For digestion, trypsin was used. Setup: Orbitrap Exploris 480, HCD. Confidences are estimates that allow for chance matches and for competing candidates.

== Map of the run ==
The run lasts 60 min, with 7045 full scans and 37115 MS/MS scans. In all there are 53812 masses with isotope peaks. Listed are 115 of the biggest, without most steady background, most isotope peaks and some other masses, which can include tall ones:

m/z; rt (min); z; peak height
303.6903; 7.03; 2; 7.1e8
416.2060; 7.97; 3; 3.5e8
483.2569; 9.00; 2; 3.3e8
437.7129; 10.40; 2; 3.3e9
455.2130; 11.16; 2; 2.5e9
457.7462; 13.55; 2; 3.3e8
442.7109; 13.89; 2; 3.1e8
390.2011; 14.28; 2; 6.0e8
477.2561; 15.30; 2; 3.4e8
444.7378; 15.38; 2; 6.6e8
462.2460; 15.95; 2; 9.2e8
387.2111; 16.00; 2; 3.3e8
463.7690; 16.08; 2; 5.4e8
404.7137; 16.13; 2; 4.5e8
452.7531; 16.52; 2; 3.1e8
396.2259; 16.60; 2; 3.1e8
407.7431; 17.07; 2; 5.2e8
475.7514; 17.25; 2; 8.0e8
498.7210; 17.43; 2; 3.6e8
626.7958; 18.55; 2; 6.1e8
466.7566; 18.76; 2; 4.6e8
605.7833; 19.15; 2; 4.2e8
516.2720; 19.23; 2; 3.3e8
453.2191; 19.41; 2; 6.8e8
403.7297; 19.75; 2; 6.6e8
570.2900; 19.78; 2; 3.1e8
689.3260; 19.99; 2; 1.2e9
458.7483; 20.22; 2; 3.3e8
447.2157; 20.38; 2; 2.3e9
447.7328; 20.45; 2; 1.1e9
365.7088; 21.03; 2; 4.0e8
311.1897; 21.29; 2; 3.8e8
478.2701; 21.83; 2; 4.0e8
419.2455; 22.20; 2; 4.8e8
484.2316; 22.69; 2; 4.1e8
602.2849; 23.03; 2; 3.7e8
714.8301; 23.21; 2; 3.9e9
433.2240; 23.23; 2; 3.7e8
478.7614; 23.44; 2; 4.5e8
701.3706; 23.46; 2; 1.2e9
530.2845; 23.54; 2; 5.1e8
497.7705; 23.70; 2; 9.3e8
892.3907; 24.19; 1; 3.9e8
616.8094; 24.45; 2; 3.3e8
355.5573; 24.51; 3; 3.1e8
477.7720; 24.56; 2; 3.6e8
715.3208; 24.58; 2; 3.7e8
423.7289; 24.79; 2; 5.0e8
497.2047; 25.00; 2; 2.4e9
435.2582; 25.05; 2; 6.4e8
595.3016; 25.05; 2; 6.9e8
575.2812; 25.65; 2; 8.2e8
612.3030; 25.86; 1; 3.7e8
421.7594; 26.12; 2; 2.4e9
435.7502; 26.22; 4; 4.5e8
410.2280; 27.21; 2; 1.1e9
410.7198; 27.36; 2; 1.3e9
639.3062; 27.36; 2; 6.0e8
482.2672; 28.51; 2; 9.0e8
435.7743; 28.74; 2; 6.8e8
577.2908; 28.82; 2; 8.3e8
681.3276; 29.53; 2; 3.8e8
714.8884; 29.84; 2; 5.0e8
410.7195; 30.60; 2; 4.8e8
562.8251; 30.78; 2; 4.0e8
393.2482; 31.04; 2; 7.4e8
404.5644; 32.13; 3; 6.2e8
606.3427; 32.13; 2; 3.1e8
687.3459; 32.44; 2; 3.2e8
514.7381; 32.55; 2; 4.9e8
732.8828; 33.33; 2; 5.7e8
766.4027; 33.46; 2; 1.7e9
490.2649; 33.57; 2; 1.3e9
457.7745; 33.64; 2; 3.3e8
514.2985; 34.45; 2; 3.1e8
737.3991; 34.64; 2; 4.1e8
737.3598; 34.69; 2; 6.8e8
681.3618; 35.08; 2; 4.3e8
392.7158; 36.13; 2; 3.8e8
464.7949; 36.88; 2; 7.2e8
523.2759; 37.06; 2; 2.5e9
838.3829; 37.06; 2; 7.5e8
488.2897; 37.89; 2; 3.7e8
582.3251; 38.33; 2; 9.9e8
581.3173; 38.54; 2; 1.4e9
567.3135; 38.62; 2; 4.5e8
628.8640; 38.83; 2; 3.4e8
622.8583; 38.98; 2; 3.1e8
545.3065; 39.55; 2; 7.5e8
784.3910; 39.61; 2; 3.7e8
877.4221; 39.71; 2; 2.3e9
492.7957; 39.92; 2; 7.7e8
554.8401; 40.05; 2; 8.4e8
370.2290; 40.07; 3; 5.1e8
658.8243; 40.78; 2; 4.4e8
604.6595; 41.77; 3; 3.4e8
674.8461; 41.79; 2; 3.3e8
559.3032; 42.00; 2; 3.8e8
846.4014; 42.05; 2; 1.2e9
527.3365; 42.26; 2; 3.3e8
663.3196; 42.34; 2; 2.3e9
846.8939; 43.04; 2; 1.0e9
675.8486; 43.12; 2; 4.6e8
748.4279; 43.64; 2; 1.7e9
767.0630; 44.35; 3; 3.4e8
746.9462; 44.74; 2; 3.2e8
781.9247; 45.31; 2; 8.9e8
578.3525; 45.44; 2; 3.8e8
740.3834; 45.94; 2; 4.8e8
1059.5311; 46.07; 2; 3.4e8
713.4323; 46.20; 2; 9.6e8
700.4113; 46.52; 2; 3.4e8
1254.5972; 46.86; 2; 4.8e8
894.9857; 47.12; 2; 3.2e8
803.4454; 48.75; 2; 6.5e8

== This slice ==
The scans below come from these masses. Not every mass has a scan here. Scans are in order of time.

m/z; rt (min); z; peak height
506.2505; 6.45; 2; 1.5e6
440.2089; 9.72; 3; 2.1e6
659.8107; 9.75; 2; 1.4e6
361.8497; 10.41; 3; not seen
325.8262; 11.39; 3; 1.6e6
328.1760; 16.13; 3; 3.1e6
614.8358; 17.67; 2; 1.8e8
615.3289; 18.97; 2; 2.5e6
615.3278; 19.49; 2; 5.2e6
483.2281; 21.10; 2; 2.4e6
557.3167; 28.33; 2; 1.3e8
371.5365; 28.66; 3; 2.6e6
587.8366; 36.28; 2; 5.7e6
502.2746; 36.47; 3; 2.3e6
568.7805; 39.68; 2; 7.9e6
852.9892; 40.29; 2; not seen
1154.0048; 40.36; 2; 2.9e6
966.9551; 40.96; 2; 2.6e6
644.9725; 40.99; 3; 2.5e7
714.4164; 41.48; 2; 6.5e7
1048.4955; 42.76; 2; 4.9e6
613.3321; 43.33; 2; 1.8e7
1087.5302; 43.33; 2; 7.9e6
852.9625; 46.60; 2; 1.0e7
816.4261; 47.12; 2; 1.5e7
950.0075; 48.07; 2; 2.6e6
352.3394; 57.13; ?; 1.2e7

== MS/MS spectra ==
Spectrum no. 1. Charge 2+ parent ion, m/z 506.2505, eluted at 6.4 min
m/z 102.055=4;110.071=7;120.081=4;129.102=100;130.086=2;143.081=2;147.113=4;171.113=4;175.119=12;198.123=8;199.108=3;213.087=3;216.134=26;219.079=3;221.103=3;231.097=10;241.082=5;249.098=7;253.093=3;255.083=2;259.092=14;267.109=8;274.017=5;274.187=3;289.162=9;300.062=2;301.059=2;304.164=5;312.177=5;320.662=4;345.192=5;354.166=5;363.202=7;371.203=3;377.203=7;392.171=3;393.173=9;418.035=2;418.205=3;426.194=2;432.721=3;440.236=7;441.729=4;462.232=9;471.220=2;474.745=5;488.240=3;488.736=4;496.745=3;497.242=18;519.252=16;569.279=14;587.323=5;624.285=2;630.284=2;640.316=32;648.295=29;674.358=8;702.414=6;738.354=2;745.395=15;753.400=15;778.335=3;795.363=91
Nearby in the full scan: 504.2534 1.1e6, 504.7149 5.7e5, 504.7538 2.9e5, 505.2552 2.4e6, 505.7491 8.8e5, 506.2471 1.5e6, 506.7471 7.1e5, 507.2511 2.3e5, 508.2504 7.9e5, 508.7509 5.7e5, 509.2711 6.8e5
Top hit: SKFETENR via the M+1 peak (almost certain)
Identified fragments: 102.055 imm E, 120.081 imm F, 175.119 y1, 198.123 b2-H2O, 199.108 b2-NH3, 213.087 internal ET-H2O, 216.134 b2, 231.097 internal ET, 289.162 y2, 345.192 b3-H2O, 363.202 b3, 418.205 y3, 462.232 y7^2, 496.745 prec-H2O^2, 497.242 prec-H2O^2 M+1, 519.252 y4, 630.284 y5-H2O, 648.295 y5, 778.335 y6-NH3, 795.363 y6

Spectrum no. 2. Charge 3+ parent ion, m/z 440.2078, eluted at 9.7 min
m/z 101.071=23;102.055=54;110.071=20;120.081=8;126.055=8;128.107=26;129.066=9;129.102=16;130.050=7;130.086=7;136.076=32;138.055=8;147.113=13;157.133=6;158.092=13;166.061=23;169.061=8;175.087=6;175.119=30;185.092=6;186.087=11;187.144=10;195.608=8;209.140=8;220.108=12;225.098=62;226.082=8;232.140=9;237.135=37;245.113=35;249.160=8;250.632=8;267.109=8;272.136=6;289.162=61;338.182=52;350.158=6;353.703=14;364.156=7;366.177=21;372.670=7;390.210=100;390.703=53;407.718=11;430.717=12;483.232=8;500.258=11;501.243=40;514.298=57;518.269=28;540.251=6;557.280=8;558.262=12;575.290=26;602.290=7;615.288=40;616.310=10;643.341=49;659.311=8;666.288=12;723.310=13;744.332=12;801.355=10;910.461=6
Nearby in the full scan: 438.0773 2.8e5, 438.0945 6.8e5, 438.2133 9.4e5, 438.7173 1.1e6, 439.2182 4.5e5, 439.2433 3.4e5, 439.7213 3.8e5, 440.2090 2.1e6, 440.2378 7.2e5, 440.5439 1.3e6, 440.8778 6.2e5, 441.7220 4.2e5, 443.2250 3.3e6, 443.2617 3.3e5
Top hit: SHIYNEGQTGGR (almost certain)
Identified fragments: 101.071 imm Q, 102.055 imm E, 110.071 imm H, 136.076 imm Y, 158.092 y1-NH3, 175.119 y1, 186.087 internal GQ, 195.608 y4^2, 225.098 b2, 232.140 y2, 250.632 y5-H2O^2, 272.136 y3-NH3, 289.162 y3, 338.182 b3, 364.156 b6-NH3^2, 372.670 b6^2, 390.210 y4, 483.232 b4-H2O, 500.258 y5-H2O, 501.243 b4, 518.269 y5, 557.280 y6-H2O, 558.262 y6-NH3, 575.290 y6, 615.288 b5, 744.332 b6, 801.355 b7

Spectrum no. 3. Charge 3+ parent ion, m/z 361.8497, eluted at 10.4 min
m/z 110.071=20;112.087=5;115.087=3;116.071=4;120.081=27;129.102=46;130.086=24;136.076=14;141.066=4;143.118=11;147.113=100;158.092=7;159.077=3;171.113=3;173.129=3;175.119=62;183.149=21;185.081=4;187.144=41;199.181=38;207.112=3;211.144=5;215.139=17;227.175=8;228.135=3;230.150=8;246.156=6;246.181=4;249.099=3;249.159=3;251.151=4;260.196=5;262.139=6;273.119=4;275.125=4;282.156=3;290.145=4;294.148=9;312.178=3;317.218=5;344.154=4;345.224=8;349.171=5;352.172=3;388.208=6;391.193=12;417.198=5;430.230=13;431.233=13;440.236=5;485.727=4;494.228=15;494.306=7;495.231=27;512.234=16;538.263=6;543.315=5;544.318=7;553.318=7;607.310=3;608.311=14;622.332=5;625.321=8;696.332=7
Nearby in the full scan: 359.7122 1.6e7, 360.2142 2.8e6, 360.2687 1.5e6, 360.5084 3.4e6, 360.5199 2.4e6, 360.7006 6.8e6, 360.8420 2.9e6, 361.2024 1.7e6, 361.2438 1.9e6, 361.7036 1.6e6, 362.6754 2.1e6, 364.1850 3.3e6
Top hit: LHHASFTDR (almost certain)
Identified fragments: 110.071 imm H, 112.087 imm R-NH3, 120.081 imm F, 158.092 y1-NH3, 175.119 y1, 251.151 b2, 273.119 y2-NH3, 290.145 y2, 388.208 b3, 391.193 y3, 417.198 y7^2, 485.727 y8^2, 538.263 y4, 696.332 y6

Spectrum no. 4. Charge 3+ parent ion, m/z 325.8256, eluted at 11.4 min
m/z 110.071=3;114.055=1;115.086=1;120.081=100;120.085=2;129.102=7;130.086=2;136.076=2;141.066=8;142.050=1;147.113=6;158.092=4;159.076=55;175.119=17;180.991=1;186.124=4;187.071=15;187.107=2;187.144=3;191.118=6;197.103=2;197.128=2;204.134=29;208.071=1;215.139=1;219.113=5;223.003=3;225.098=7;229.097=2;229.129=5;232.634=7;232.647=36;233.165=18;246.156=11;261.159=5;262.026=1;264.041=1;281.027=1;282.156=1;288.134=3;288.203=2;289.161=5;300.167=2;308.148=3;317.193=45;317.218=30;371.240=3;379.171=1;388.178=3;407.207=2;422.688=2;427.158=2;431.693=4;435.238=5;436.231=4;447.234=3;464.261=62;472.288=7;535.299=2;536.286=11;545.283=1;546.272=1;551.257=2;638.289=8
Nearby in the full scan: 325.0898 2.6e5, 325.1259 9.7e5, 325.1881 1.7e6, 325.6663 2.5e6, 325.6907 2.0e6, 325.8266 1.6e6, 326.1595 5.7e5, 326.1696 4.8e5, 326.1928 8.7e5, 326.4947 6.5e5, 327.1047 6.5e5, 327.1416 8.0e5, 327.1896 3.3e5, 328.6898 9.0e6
Top hit: ISHSDFGGR (almost certain)
Identified fragments: 110.071 imm H, 120.081 imm F, 158.092 y1-NH3, 175.119 y1, 288.134 y8^3, 289.161 y3, 379.171 y7-H2O^2, 388.178 y7^2, 407.207 b4-H2O, 422.688 y8-H2O^2, 427.158 internal SHSD, 431.693 y8^2, 436.231 y4, 551.257 y5, 638.289 y6

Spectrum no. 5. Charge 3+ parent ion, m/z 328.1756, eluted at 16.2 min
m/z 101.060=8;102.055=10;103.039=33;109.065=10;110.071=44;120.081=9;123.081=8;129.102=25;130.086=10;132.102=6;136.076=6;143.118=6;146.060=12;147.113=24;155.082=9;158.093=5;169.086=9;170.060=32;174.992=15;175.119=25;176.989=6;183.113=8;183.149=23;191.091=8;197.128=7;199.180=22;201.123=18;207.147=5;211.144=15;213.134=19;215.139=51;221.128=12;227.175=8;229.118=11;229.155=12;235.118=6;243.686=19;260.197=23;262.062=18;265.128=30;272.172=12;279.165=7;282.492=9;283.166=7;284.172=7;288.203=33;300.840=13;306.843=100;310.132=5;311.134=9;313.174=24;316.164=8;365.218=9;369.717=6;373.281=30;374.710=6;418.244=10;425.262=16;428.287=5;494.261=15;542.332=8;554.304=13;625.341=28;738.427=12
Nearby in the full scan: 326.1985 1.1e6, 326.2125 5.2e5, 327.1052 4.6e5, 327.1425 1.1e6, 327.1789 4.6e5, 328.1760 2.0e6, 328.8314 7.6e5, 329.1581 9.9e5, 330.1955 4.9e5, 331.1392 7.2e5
Top hit: M[+15.9949]PLAEHLR (almost certain)
Identified fragments: 102.055 imm E, 110.071 imm H, 158.093 y1-NH3, 175.119 y1, 213.134 y3^2, 279.165 y7^3, 288.203 y2, 306.843 prec-CH4SO^3, 313.174 y5^2, 365.218 b4-CH4SO, 369.717 y6^2, 418.244 y7^2, 425.262 y3, 494.261 b5-CH4SO, 554.304 y4, 625.341 y5, 738.427 y6

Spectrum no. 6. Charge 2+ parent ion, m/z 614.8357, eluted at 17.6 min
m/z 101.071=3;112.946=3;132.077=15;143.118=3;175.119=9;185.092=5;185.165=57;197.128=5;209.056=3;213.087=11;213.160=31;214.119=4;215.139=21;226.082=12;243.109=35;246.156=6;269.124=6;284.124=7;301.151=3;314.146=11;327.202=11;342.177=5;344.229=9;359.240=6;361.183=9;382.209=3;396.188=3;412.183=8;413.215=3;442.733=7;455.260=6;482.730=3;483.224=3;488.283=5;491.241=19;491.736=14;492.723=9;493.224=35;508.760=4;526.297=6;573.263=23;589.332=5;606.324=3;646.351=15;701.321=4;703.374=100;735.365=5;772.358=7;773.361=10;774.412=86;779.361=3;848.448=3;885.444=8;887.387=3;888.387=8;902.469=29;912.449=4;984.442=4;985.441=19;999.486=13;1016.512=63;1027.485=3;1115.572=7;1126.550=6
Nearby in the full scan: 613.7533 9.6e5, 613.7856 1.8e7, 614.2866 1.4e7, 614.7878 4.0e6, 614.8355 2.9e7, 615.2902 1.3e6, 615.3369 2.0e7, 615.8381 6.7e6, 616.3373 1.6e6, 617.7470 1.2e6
Top hit: IVNQAGGTEIAR (almost certain)
Identified fragments: 101.071 imm Q, 175.119 y1, 185.165 a2, 213.160 b2, 214.119 internal VN, 243.109 internal NQ, 246.156 y2, 314.146 internal NQA, 327.202 b3, 342.177 internal VNQ, 359.240 y3, 413.215 internal VNQA, 442.733 y9-H2O^2, 455.260 b4, 488.283 y4, 508.760 y10^2, 526.297 b5, 589.332 y5, 606.324 prec-NH3^2, 646.351 y6, 703.374 y7, 774.412 y8, 885.444 y9-NH3, 902.469 y9, 999.486 y10-NH3, 1016.512 y10, 1115.572 y11

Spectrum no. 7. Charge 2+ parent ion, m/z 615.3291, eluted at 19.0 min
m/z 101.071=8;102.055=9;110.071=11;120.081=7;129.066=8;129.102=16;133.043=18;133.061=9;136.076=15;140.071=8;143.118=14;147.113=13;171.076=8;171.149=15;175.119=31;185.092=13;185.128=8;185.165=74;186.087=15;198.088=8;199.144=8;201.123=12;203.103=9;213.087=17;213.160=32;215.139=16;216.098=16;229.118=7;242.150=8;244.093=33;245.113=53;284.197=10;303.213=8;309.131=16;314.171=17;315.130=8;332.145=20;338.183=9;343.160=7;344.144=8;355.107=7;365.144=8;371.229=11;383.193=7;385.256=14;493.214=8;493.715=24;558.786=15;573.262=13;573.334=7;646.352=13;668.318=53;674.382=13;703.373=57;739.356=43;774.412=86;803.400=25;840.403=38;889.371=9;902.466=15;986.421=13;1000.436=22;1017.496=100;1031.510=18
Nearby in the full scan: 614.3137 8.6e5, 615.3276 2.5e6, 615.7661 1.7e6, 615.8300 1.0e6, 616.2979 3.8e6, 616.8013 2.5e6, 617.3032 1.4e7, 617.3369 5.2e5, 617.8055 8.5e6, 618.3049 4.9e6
Against scan 6, the neutral mass is about 0.99 Da heavier. Recurring here: that scan's b2, y1, y6, y7, y8 and y9. Moved by the same mass: scan 6's y10 to 1017.496.
Top hit: IVN[+0.9840]QAGGTEIAR (almost certain)
Identified fragments: 101.071 imm Q, 102.055 imm E, 175.119 y1, 185.165 a2, 186.087 internal AGG, 198.088 internal GGT-H2O, 213.160 b2, 216.098 internal GGT, 314.171 internal EIA, 315.130 internal N[+0.9840]QA, 343.160 internal VN[+0.9840]Q, 558.786 y11^2, 646.352 y6, 703.373 y7, 774.412 y8, 902.466 y9, 1017.496 y10

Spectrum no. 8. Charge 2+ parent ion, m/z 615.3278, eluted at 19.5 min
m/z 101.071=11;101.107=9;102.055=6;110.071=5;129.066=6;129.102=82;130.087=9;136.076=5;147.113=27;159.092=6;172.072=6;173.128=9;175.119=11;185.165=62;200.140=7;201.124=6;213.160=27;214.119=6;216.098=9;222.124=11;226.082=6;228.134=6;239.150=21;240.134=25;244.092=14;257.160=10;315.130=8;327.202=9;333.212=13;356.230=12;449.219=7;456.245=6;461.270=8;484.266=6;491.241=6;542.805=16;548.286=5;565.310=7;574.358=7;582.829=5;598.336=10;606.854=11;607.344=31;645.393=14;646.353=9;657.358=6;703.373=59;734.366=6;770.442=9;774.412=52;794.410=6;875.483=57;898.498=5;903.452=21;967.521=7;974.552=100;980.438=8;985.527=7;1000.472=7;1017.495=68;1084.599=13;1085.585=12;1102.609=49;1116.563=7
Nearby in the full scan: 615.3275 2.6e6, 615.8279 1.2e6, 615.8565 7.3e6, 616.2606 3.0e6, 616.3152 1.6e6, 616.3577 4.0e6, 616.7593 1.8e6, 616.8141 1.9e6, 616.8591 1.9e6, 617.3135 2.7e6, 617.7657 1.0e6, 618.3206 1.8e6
Same precursor as scan 7. A modification may sit on another residue here, which would move the fragments between the two sites. The peaks in common include that scan's b2, y1, y6, y7, y8 and y10.
Top hit: IVNQ[+0.9840]AGGTEIAR (almost certain)
Identified fragments: 102.055 imm E, 175.119 y1, 185.165 a2, 213.160 b2, 216.098 internal GGT, 315.130 internal NQ[+0.9840]A, 327.202 b3, 456.245 b4, 646.353 y6, 703.373 y7, 774.412 y8, 903.452 y9, 1000.472 y10-NH3, 1017.495 y10, 1116.563 y11

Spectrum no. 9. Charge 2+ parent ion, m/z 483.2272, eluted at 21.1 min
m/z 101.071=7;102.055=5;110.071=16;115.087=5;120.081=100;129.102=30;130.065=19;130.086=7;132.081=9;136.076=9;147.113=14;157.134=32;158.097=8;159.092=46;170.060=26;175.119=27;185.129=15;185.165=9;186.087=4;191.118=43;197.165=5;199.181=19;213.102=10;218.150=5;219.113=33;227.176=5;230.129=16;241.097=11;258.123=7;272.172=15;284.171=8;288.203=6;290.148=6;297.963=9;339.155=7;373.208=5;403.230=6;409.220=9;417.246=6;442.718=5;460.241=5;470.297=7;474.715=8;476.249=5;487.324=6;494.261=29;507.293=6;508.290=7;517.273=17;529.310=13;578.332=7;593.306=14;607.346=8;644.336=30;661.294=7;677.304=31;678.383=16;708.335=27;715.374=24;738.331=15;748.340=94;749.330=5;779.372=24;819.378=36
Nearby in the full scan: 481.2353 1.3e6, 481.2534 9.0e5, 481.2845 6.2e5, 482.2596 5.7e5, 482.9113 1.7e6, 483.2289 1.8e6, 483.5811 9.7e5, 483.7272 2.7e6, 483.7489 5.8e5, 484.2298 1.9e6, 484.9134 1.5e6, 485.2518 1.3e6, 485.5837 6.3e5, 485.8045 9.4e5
Top hit: WADGTIM[+15.9949]R (more likely than not)
Identified fragments: 159.092 imm W, 175.119 y1, 230.129 a2, 258.123 b2, 474.715 prec-NH3^2, 529.310 y5-CH4SO, 593.306 y5, 644.336 y6-CH4SO, 708.335 y6, 715.374 y7-CH4SO, 779.372 y7

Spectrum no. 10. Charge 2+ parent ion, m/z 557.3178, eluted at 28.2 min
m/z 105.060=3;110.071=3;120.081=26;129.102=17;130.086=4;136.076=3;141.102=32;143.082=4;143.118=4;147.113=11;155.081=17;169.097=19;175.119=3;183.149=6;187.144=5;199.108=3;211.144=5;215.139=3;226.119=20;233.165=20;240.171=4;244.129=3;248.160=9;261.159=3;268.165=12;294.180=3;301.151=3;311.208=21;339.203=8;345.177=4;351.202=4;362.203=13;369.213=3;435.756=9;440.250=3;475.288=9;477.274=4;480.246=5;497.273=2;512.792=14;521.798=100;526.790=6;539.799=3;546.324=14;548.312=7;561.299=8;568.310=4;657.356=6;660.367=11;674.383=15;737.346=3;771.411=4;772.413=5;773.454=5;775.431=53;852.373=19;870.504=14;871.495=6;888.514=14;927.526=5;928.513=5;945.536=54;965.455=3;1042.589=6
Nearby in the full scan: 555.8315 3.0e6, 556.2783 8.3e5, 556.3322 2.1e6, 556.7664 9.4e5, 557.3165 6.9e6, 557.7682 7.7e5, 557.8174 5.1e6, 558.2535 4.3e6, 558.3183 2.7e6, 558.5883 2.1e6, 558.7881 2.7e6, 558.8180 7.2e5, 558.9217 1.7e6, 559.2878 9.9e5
Top hit: APGLTQALNTK (almost certain)
Identified fragments: 129.102 y1-H2O, 130.086 y1-NH3, 141.102 a2, 147.113 y1, 155.081 internal PG, 169.097 b2, 187.144 internal LT-CO, 215.139 internal LT, 226.119 b3, 248.160 y2, 268.165 internal PGL, 301.151 internal TQA, 311.208 a4, 339.203 b4, 345.177 y3-NH3, 362.203 y3, 369.213 internal PGLT, 435.756 y8-H2O^2, 440.250 b5, 475.288 y4, 497.273 internal PGLTQ, 512.792 y10-H2O^2, 521.798 y10^2, 546.324 y5, 548.312 prec-H2O^2, 568.310 b6, 657.356 y6-NH3, 674.383 y6, 775.431 y7, 870.504 y8-H2O, 871.495 y8-NH3, 888.514 y8, 927.526 y9-H2O, 928.513 y9-NH3, 945.536 y9, 1042.589 y10

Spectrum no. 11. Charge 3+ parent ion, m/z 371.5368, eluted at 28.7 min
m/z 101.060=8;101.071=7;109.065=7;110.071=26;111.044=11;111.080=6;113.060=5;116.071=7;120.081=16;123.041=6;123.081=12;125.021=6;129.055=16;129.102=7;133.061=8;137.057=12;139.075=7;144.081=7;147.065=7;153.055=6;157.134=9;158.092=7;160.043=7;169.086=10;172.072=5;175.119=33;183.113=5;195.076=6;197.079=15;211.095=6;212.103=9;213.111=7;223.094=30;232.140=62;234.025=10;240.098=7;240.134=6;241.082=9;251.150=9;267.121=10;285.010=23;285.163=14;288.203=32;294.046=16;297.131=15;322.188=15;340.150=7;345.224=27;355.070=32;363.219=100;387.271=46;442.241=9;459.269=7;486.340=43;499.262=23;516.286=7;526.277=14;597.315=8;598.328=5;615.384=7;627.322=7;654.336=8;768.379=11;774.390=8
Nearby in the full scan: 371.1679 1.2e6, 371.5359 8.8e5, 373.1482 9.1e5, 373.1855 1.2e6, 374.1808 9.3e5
Top hit: ALHFGAGNIGR (almost certain)
Identified fragments: 110.071 imm H, 120.081 imm F, 157.134 a2, 158.092 y1-NH3, 175.119 y1, 232.140 y2, 322.188 b3, 345.224 y3, 442.241 y4-NH3, 459.269 y4, 499.262 y5-NH3, 516.286 y5, 526.277 b5, 597.315 b6, 627.322 y7-NH3, 654.336 b7, 768.379 b8, 774.390 y8-NH3

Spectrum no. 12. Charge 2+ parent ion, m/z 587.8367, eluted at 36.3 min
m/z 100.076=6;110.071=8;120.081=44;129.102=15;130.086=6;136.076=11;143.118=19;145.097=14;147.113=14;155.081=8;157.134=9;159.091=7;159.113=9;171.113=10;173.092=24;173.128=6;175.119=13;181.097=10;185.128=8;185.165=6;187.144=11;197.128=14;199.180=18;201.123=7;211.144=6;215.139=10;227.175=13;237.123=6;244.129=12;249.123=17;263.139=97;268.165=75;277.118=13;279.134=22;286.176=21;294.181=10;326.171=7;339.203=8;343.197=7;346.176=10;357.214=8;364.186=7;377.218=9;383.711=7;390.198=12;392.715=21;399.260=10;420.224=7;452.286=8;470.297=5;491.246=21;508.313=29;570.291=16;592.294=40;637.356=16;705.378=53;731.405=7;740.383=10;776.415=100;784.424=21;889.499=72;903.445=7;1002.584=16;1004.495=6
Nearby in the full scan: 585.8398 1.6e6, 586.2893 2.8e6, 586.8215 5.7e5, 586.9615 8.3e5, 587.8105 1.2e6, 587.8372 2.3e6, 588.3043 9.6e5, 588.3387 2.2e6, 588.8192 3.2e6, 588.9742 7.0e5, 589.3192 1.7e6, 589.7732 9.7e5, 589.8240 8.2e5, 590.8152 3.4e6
Top hit: ATILALTTNEK (almost certain)
Identified fragments: 129.102 y1-H2O, 130.086 y1-NH3, 145.097 a2, 147.113 y1, 155.081 b2-H2O, 157.134 internal LA-CO, 173.092 b2, 185.128 internal LA, 187.144 internal TI-CO, 197.128 internal TI-H2O, 199.180 internal IL-CO, 215.139 internal TI, 227.175 internal IL, 268.165 b3-H2O, 286.176 b3, 390.198 y3, 399.260 b4, 452.286 b5-H2O, 470.297 b5, 491.246 y4, 592.294 y5, 705.378 y6, 776.415 y7, 889.499 y8, 1002.584 y9

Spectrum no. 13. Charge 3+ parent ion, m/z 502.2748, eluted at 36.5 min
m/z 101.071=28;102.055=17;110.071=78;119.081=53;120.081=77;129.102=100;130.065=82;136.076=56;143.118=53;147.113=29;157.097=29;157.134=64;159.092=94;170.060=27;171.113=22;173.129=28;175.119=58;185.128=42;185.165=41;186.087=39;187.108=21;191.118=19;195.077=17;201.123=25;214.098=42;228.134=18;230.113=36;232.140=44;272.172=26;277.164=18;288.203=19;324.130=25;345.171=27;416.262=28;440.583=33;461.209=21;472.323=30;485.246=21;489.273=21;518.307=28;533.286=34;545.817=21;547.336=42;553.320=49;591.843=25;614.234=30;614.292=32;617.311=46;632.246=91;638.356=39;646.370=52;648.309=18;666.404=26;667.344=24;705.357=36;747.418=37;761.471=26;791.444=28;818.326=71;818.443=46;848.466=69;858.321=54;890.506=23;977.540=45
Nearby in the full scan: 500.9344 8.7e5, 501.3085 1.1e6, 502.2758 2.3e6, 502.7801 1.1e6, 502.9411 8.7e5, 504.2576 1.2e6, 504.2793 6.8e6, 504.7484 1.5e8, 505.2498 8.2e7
Top hit: TQANLSETLFKPR (almost certain)
Identified fragments: 101.071 imm Q, 102.055 imm E, 120.081 imm F, 175.119 y1, 230.113 b2, 272.172 y2, 489.273 y8^2, 545.817 y9^2, 547.336 y4, 638.356 y11^2, 761.471 y6, 890.506 y7, 977.540 y8

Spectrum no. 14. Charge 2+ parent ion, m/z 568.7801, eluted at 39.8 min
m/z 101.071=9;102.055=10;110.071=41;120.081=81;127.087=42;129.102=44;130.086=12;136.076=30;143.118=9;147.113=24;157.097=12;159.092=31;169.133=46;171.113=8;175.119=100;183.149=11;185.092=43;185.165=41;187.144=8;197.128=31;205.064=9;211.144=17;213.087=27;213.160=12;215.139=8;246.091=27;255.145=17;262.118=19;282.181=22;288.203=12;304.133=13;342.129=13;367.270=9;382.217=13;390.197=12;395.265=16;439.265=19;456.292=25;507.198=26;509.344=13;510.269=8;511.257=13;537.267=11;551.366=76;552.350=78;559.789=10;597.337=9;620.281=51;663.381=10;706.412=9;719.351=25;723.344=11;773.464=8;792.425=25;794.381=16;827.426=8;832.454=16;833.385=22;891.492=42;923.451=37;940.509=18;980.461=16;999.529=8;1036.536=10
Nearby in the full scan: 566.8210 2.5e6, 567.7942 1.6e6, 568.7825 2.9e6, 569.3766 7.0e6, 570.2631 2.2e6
Top hit: GVFNVIC[+57.0215]GDR (almost certain)
Identified fragments: 120.081 imm F, 129.102 a2, 157.097 b2, 175.119 y1, 507.198 y4, 620.281 y5, 719.351 y6, 833.385 y7, 980.461 y8

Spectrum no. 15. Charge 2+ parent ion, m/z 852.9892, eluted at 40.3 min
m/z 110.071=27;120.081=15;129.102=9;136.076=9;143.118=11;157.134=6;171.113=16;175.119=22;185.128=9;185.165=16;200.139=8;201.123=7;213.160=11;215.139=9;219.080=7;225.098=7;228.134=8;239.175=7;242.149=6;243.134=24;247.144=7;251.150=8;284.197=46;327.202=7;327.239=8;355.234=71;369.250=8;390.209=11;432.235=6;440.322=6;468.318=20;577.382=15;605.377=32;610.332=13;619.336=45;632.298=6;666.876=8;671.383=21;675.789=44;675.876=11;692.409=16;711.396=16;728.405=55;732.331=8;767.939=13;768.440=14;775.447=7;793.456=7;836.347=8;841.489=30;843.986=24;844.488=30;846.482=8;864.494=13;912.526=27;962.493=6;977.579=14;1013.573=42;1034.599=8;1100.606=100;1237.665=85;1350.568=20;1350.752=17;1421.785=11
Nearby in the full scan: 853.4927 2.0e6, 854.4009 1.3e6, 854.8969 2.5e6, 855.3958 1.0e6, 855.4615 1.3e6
Top hit: AVIALHSTALGPALGGTR (almost certain)
Identified fragments: 110.071 imm H, 143.118 a2, 157.134 internal IA-CO, 171.113 b2, 175.119 y1, 185.128 internal IA, 185.165 internal VI-CO, 213.160 internal VI, 225.098 internal HS, 228.134 internal LGG, 242.149 internal ALG, 251.150 internal LH, 284.197 b3, 327.239 a4, 355.234 b4, 390.209 y4, 440.322 a5, 468.318 b5, 577.382 a6, 605.377 b6, 610.332 y13-H2O^2, 619.336 y13^2, 666.876 y14-H2O^2, 671.383 y7, 675.876 y14^2, 692.409 b7, 711.396 y15^2, 728.405 y8, 767.939 y16^2, 768.440 y16^2 M+1, 775.447 b8-H2O, 793.456 b8, 841.489 y9, 843.986 prec-H2O^2, 844.488 prec-H2O^2 M+1, 846.482 b9-H2O, 864.494 b9, 912.526 y10, 977.579 b10, 1013.573 y11, 1034.599 b11, 1100.606 y12, 1237.665 y13, 1350.752 y14, 1421.785 y15

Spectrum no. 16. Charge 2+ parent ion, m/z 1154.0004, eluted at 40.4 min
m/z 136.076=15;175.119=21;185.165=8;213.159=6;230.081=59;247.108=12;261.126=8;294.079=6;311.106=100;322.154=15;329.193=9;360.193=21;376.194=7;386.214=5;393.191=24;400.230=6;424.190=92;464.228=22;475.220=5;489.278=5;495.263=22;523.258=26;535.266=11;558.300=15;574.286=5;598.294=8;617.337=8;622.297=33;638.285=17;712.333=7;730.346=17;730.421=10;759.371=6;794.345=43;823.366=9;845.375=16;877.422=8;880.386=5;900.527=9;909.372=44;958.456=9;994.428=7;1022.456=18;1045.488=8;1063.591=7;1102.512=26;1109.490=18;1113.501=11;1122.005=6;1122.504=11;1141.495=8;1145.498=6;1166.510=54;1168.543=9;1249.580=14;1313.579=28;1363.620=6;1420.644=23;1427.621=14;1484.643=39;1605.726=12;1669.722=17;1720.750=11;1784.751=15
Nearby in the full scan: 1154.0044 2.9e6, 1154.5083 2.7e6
Top hit: YM[+15.9949]LVDGQGNFGSIDGDSAAAM[+15.9949]R (almost certain)
Identified fragments: 136.076 imm Y, 175.119 y1, 185.165 internal LV-CO, 213.159 internal LV, 247.108 b2-CH4SO, 261.126 internal M[+15.9949]L, 311.106 b2, 322.154 y2, 329.193 y3-CH4SO, 360.193 b3-CH4SO, 393.191 y3, 400.230 y4-CH4SO, 424.190 b3, 464.228 y4, 475.220 internal M[+15.9949]LVD, 495.263 a4, 523.258 b4, 535.266 y5, 558.300 y6-CH4SO, 574.286 b5-CH4SO, 622.297 y6, 638.285 b5, 730.346 y8-CH4SO, 759.371 b7-CH4SO, 794.345 y8, 823.366 b7, 845.375 y9-CH4SO, 880.386 b8, 909.372 y9, 958.456 y10-CH4SO, 994.428 b9, 1022.456 y10, 1045.488 y11-CH4SO, 1102.512 y12-CH4SO, 1109.490 y11, 1113.501 a10, 1122.005 prec-CH4SO^2, 1122.504 prec-CH4SO^2 M+1, 1141.495 b10, 1145.498 prec-NH3^2, 1166.510 y12, 1249.580 y13-CH4SO, 1313.579 y13, 1363.620 y14-CH4SO, 1420.644 y15-CH4SO, 1427.621 y14, 1484.643 y15, 1605.726 y17-CH4SO, 1669.722 y17, 1720.750 y18-CH4SO, 1784.751 y18

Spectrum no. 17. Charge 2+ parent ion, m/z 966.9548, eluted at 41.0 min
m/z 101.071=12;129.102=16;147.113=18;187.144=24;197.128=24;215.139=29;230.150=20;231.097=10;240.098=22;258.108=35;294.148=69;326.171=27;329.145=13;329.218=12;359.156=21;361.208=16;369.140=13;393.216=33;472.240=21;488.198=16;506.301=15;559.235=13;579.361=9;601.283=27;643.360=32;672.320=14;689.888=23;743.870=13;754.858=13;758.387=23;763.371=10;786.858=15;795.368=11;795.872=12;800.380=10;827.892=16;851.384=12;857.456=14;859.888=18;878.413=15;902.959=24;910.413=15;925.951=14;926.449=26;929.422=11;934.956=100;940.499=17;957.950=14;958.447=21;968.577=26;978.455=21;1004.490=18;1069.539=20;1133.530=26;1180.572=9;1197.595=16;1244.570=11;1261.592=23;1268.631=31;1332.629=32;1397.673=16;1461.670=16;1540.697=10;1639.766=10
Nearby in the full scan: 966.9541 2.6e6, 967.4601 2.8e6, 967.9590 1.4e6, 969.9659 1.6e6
Top hit: ITEQEAQEM[+15.9949]VDHLVM[+15.9949]K (almost certain)
Identified fragments: 101.071 imm Q, 129.102 y1-H2O, 147.113 y1, 187.144 a2, 197.128 b2-H2O, 215.139 b2, 230.150 y2-CH4SO, 231.097 internal TE, 240.098 internal EQ-H2O, 258.108 internal EQ, 294.148 y2, 326.171 b3-H2O, 329.145 internal QEA, 329.218 y3-CH4SO, 359.156 internal TEQ, 393.216 y3, 472.240 b4, 488.198 internal TEQE, 506.301 y4, 579.361 y5-CH4SO, 601.283 b5, 643.360 y5, 672.320 b6, 758.387 y6, 763.371 y13-CH4SO^2, 786.858 y13-NH3^2, 795.368 y13^2, 795.872 y13^2 M+1, 800.380 b7, 827.892 y14-CH4SO^2, 851.384 y14-NH3^2, 857.456 y7, 859.888 y14^2, 878.413 y15-CH4SO^2, 910.413 y15^2, 929.422 b8, 934.956 prec-CH4SO^2, 957.950 prec-H2O^2, 958.447 prec-NH3^2, 1004.490 y8, 1069.539 y9-CH4SO, 1133.530 y9, 1197.595 y10-CH4SO, 1244.570 y10-NH3, 1261.592 y10, 1268.631 y11-CH4SO, 1332.629 y11, 1397.673 y12-CH4SO, 1461.670 y12, 1540.697 b13, 1639.766 b14

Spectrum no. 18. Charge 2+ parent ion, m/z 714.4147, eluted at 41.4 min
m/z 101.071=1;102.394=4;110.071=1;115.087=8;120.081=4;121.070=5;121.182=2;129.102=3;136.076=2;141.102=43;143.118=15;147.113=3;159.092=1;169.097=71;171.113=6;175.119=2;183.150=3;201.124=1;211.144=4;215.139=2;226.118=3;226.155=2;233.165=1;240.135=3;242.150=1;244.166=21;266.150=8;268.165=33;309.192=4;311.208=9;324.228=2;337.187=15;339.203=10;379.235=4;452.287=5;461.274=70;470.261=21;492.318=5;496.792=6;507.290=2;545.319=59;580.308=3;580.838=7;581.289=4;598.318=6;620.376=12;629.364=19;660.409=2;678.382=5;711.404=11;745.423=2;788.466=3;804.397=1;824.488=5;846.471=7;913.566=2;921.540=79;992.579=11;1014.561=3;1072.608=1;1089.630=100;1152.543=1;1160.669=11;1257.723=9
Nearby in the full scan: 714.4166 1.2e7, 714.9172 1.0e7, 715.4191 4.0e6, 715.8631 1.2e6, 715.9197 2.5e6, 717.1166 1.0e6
Top hit: GLPAPAPLLQPEPK (almost certain)
Identified fragments: 101.071 imm Q, 129.102 y1-H2O, 141.102 internal PA-CO, 143.118 a2, 147.113 y1, 169.097 internal PA, 171.113 b2, 183.150 internal LP-CO, 211.144 internal LP, 226.118 internal QP, 226.155 y2-H2O, 240.135 internal APA, 242.150 internal LQ, 244.166 y2, 266.150 internal PAP, 268.165 b3, 311.208 a4, 324.228 internal PLL, 337.187 internal PAPA, 339.203 b4, 379.235 internal LPAP, 452.287 internal PLLQ, 461.274 y8^2, 470.261 y4, 492.318 internal PAPLL, 496.792 y9^2, 507.290 b6, 545.319 y10^2, 580.308 y5-H2O, 580.838 y11^2, 581.289 y5-NH3, 598.318 y5, 620.376 internal PAPLLQ, 629.364 y12^2, 678.382 internal PLLQPE, 711.404 y6, 824.488 y7, 921.540 y8, 992.579 y9, 1072.608 y10-NH3, 1089.630 y10, 1160.669 y11, 1257.723 y12

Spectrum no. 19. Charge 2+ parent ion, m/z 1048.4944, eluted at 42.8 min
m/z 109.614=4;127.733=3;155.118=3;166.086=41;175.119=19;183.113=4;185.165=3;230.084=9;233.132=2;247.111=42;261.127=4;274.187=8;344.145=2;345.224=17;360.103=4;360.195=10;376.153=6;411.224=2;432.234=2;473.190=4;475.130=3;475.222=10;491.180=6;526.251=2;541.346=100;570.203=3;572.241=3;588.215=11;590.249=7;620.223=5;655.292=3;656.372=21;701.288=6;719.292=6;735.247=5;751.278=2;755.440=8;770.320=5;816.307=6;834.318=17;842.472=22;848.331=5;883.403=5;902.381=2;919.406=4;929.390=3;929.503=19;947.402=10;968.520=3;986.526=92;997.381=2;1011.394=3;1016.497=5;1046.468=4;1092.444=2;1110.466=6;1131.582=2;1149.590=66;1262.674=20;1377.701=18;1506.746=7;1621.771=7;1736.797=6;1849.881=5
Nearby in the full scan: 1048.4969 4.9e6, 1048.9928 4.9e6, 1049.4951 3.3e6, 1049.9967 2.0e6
Top hit: VM[+15.9949]LDDEDLYGSSVDPVAVR (almost certain)
Identified fragments: 175.119 y1, 183.113 b2-CH4SO, 233.132 internal M[+15.9949]L-CO, 247.111 b2, 261.127 internal M[+15.9949]L, 274.187 y2, 344.145 internal LDD, 345.224 y3, 360.103 internal DDE, 360.195 b3, 376.153 internal M[+15.9949]LD, 411.224 b4-CH4SO, 473.190 internal LDDE, 475.130 internal DDED, 475.222 b4, 491.180 internal M[+15.9949]LDD, 526.251 b5-CH4SO, 541.346 y5, 572.241 b5-H2O, 590.249 b5, 655.292 b6-CH4SO, 656.372 y6, 701.288 b6-H2O, 719.292 b6, 755.440 y7, 770.320 b7-CH4SO, 816.307 b7-H2O, 834.318 b7, 842.472 y8, 883.403 b8-CH4SO, 919.406 a8, 929.390 b8-H2O, 929.503 y9, 947.402 b8, 968.520 y10-H2O, 986.526 y10, 1016.497 prec-CH4SO^2, 1046.468 b9-CH4SO, 1110.466 b9, 1131.582 y11-H2O, 1149.590 y11, 1262.674 y12, 1377.701 y13, 1506.746 y14, 1621.771 y15, 1736.797 y16, 1849.881 y17

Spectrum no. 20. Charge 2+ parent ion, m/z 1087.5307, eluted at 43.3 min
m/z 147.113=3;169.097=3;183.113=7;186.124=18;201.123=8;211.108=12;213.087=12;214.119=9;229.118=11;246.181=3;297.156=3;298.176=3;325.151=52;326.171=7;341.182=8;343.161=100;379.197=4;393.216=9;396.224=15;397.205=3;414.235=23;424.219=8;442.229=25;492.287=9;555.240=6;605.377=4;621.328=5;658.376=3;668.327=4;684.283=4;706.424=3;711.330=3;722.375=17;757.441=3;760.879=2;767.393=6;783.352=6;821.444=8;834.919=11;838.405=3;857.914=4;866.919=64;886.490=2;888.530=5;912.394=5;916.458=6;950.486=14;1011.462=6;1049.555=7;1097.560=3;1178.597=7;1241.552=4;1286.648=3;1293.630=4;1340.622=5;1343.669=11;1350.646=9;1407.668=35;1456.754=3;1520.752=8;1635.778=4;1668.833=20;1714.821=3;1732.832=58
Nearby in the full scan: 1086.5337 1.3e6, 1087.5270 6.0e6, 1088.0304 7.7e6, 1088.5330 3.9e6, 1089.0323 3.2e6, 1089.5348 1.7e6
Top hit: EVNVPDIGGDEVEVTEVM[+15.9949]VK (almost certain)
Identified fragments: 147.113 y1, 186.124 internal VN-CO, 201.123 a2, 211.108 b2-H2O, 213.087 internal PD, 214.119 internal VN, 229.118 b2, 246.181 y2, 325.151 b3-H2O, 326.171 internal PDI, 343.161 b3, 393.216 y3, 414.235 a4, 424.219 b4-H2O, 442.229 b4, 492.287 y4, 555.240 internal PDIGGD, 621.328 y5, 658.376 y6-CH4SO, 722.375 y6, 757.441 y7-CH4SO, 760.879 y14^2, 767.393 b7, 821.444 y7, 834.919 y16-CH4SO^2, 857.914 y16-H2O^2, 866.919 y16^2, 886.490 y8-CH4SO, 916.458 y17^2, 950.486 y8, 1049.555 y9, 1178.597 y10, 1286.648 y12-CH4SO, 1293.630 y11, 1343.669 y13-CH4SO, 1350.646 y12, 1407.668 y13, 1456.754 y14-CH4SO, 1520.752 y14, 1635.778 y15, 1668.833 y16-CH4SO, 1714.821 y16-H2O, 1732.832 y16

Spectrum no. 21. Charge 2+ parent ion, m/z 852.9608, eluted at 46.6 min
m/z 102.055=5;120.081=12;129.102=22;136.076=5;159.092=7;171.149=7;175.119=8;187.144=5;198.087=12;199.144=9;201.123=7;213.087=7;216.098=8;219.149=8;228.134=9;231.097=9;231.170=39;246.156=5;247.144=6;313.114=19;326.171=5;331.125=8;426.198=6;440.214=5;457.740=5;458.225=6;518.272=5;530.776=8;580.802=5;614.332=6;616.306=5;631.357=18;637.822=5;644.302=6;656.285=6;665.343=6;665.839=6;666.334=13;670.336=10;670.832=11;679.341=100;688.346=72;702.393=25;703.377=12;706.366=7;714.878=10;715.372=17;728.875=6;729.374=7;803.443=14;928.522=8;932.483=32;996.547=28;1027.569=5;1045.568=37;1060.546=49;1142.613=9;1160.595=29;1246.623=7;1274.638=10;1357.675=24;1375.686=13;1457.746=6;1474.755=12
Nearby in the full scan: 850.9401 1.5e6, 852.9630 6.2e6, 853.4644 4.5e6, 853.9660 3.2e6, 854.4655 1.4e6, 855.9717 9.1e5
Top hit: KFNQLATEIDNTVVL (almost certain)
Identified fragments: 102.055 imm E, 120.081 imm F, 171.149 internal VV-CO, 198.087 internal NT-H2O, 199.144 internal VV, 201.123 internal TV, 213.087 internal TE-H2O, 216.098 internal NT, 231.097 internal TE, 231.170 y2, 313.114 internal DNT-H2O, 331.125 internal DNT, 457.740 b8-H2O^2, 518.272 b4, 580.802 b10^2, 614.332 b5-NH3, 631.357 b5, 637.822 b11^2, 679.341 b12-H2O^2, 688.346 b12^2, 702.393 b6, 728.875 b13-H2O^2, 729.374 b13-NH3^2, 803.443 b7, 932.483 b8, 1045.568 b9, 1160.595 b10, 1274.638 b11, 1357.675 b12-H2O, 1375.686 b12, 1474.755 b13

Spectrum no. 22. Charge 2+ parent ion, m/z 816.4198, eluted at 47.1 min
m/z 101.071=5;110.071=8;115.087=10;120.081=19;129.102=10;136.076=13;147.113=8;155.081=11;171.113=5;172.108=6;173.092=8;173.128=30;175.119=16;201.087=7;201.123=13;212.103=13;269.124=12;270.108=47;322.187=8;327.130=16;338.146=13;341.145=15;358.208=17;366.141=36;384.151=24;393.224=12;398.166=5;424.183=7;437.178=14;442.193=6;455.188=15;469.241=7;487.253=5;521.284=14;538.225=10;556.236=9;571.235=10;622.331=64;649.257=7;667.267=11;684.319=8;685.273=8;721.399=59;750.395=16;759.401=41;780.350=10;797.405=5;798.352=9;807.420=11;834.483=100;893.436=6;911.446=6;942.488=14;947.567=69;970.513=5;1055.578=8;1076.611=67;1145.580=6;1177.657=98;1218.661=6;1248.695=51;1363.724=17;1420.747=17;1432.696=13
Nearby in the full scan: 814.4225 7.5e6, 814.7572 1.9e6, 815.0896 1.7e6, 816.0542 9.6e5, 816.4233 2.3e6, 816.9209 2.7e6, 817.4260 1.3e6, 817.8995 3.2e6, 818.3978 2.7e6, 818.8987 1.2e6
Top hit: GGPGDATEILVTQAFR (almost certain)
Identified fragments: 101.071 imm Q, 120.081 imm F, 155.081 internal GP, 173.092 internal AT, 173.128 internal VT-CO, 175.119 y1, 201.123 internal VT, 212.103 b3, 269.124 b4, 270.108 internal PGD, 322.187 y2, 327.130 internal GPGD, 341.145 internal PGDA, 366.141 b5-H2O, 384.151 b5, 393.224 y3, 437.178 b6-H2O, 442.193 internal PGDAT, 455.188 b6, 521.284 y4, 538.225 b7-H2O, 556.236 b7, 571.235 internal PGDATE, 622.331 y5, 667.267 b8-H2O, 685.273 b8, 721.399 y6, 750.395 y14-H2O^2, 759.401 y14^2, 780.350 b9-H2O, 807.420 prec-H2O^2, 834.483 y7, 893.436 b10-H2O, 911.446 b10, 947.567 y8, 1076.611 y9, 1177.657 y10, 1248.695 y11, 1363.724 y12, 1420.747 y13

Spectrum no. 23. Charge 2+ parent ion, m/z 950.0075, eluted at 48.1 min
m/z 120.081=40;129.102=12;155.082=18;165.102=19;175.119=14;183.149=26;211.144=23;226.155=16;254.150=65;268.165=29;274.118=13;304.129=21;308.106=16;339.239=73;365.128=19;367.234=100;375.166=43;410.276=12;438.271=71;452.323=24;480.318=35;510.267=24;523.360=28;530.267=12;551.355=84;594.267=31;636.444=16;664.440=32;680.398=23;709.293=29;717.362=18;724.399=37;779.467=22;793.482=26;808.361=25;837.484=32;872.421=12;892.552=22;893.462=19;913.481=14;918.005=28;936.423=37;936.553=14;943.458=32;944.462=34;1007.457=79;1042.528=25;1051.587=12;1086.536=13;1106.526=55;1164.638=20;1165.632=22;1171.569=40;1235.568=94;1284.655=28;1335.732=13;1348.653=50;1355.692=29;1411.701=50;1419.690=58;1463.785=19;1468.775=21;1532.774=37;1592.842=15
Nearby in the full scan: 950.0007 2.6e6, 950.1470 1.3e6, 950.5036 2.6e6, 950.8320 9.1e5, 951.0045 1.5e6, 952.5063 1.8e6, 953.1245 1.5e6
Top hit: LPGVLAIEVAQVDAM[+15.9949]SGGR (almost certain)
Identified fragments: 155.082 internal PG, 175.119 y1, 183.149 a2, 211.144 b2, 254.150 internal PGV, 268.165 b3, 339.239 a4, 367.234 b4, 438.271 internal PGVLA, 452.323 a5, 480.318 b5, 523.360 a6, 530.267 y6-CH4SO, 551.355 b6, 594.267 y6, 636.444 a7, 664.440 b7, 709.293 y7, 793.482 b8, 808.361 y8, 872.421 y9-CH4SO, 892.552 b9, 893.462 y18^2, 918.005 prec-CH4SO^2, 936.423 y9, 943.458 y10-CH4SO, 944.462 y10-CH4SO M+1, 1007.457 y10, 1042.528 y11-CH4SO, 1106.526 y11, 1171.569 y12-CH4SO, 1235.568 y12, 1284.655 y13-CH4SO, 1348.653 y13, 1355.692 y14-CH4SO, 1419.690 y14, 1468.775 y15-CH4SO, 1532.774 y15, 1592.842 b16-H2O
Apparently also in the isolation window: FC[+57.0215]GAEGLNNVITLSTFR (2+, m/z 949.97): 308.106 b2, 365.128 b3, 510.267 y4, 724.399 y6, 837.484 y7, 936.553 y8, 1164.638 y10, 1463.785 y13

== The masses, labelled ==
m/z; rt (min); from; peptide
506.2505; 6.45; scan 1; SKFETENR via the M+1 peak
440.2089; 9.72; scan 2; SHIYNEGQTGGR
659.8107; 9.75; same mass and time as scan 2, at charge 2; SHIYNEGQTGGR
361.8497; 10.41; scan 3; LHHASFTDR
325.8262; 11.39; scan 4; ISHSDFGGR
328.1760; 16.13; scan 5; M[+15.9949]PLAEHLR
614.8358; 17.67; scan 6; IVNQAGGTEIAR
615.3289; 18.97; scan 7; IVN[+0.9840]QAGGTEIAR
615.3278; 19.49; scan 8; IVNQ[+0.9840]AGGTEIAR
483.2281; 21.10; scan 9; WADGTIM[+15.9949]R (uncertain)
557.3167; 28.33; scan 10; APGLTQALNTK
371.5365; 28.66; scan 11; ALHFGAGNIGR
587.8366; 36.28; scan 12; ATILALTTNEK
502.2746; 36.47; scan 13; TQANLSETLFKPR
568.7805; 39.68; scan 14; GVFNVIC[+57.0215]GDR
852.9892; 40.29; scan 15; AVIALHSTALGPALGGTR
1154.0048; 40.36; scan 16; YM[+15.9949]LVDGQGNFGSIDGDSAAAM[+15.9949]R
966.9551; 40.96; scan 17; ITEQEAQEM[+15.9949]VDHLVM[+15.9949]K
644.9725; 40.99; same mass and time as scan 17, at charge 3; ITEQEAQEM[+15.9949]VDHLVM[+15.9949]K
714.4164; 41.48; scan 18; GLPAPAPLLQPEPK
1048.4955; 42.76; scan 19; VM[+15.9949]LDDEDLYGSSVDPVAVR
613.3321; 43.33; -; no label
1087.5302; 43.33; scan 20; EVNVPDIGGDEVEVTEVM[+15.9949]VK
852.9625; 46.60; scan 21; KFNQLATEIDNTVVL
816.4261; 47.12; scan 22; GGPGDATEILVTQAFR
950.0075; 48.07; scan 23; LPGVLAIEVAQVDAM[+15.9949]SGGR
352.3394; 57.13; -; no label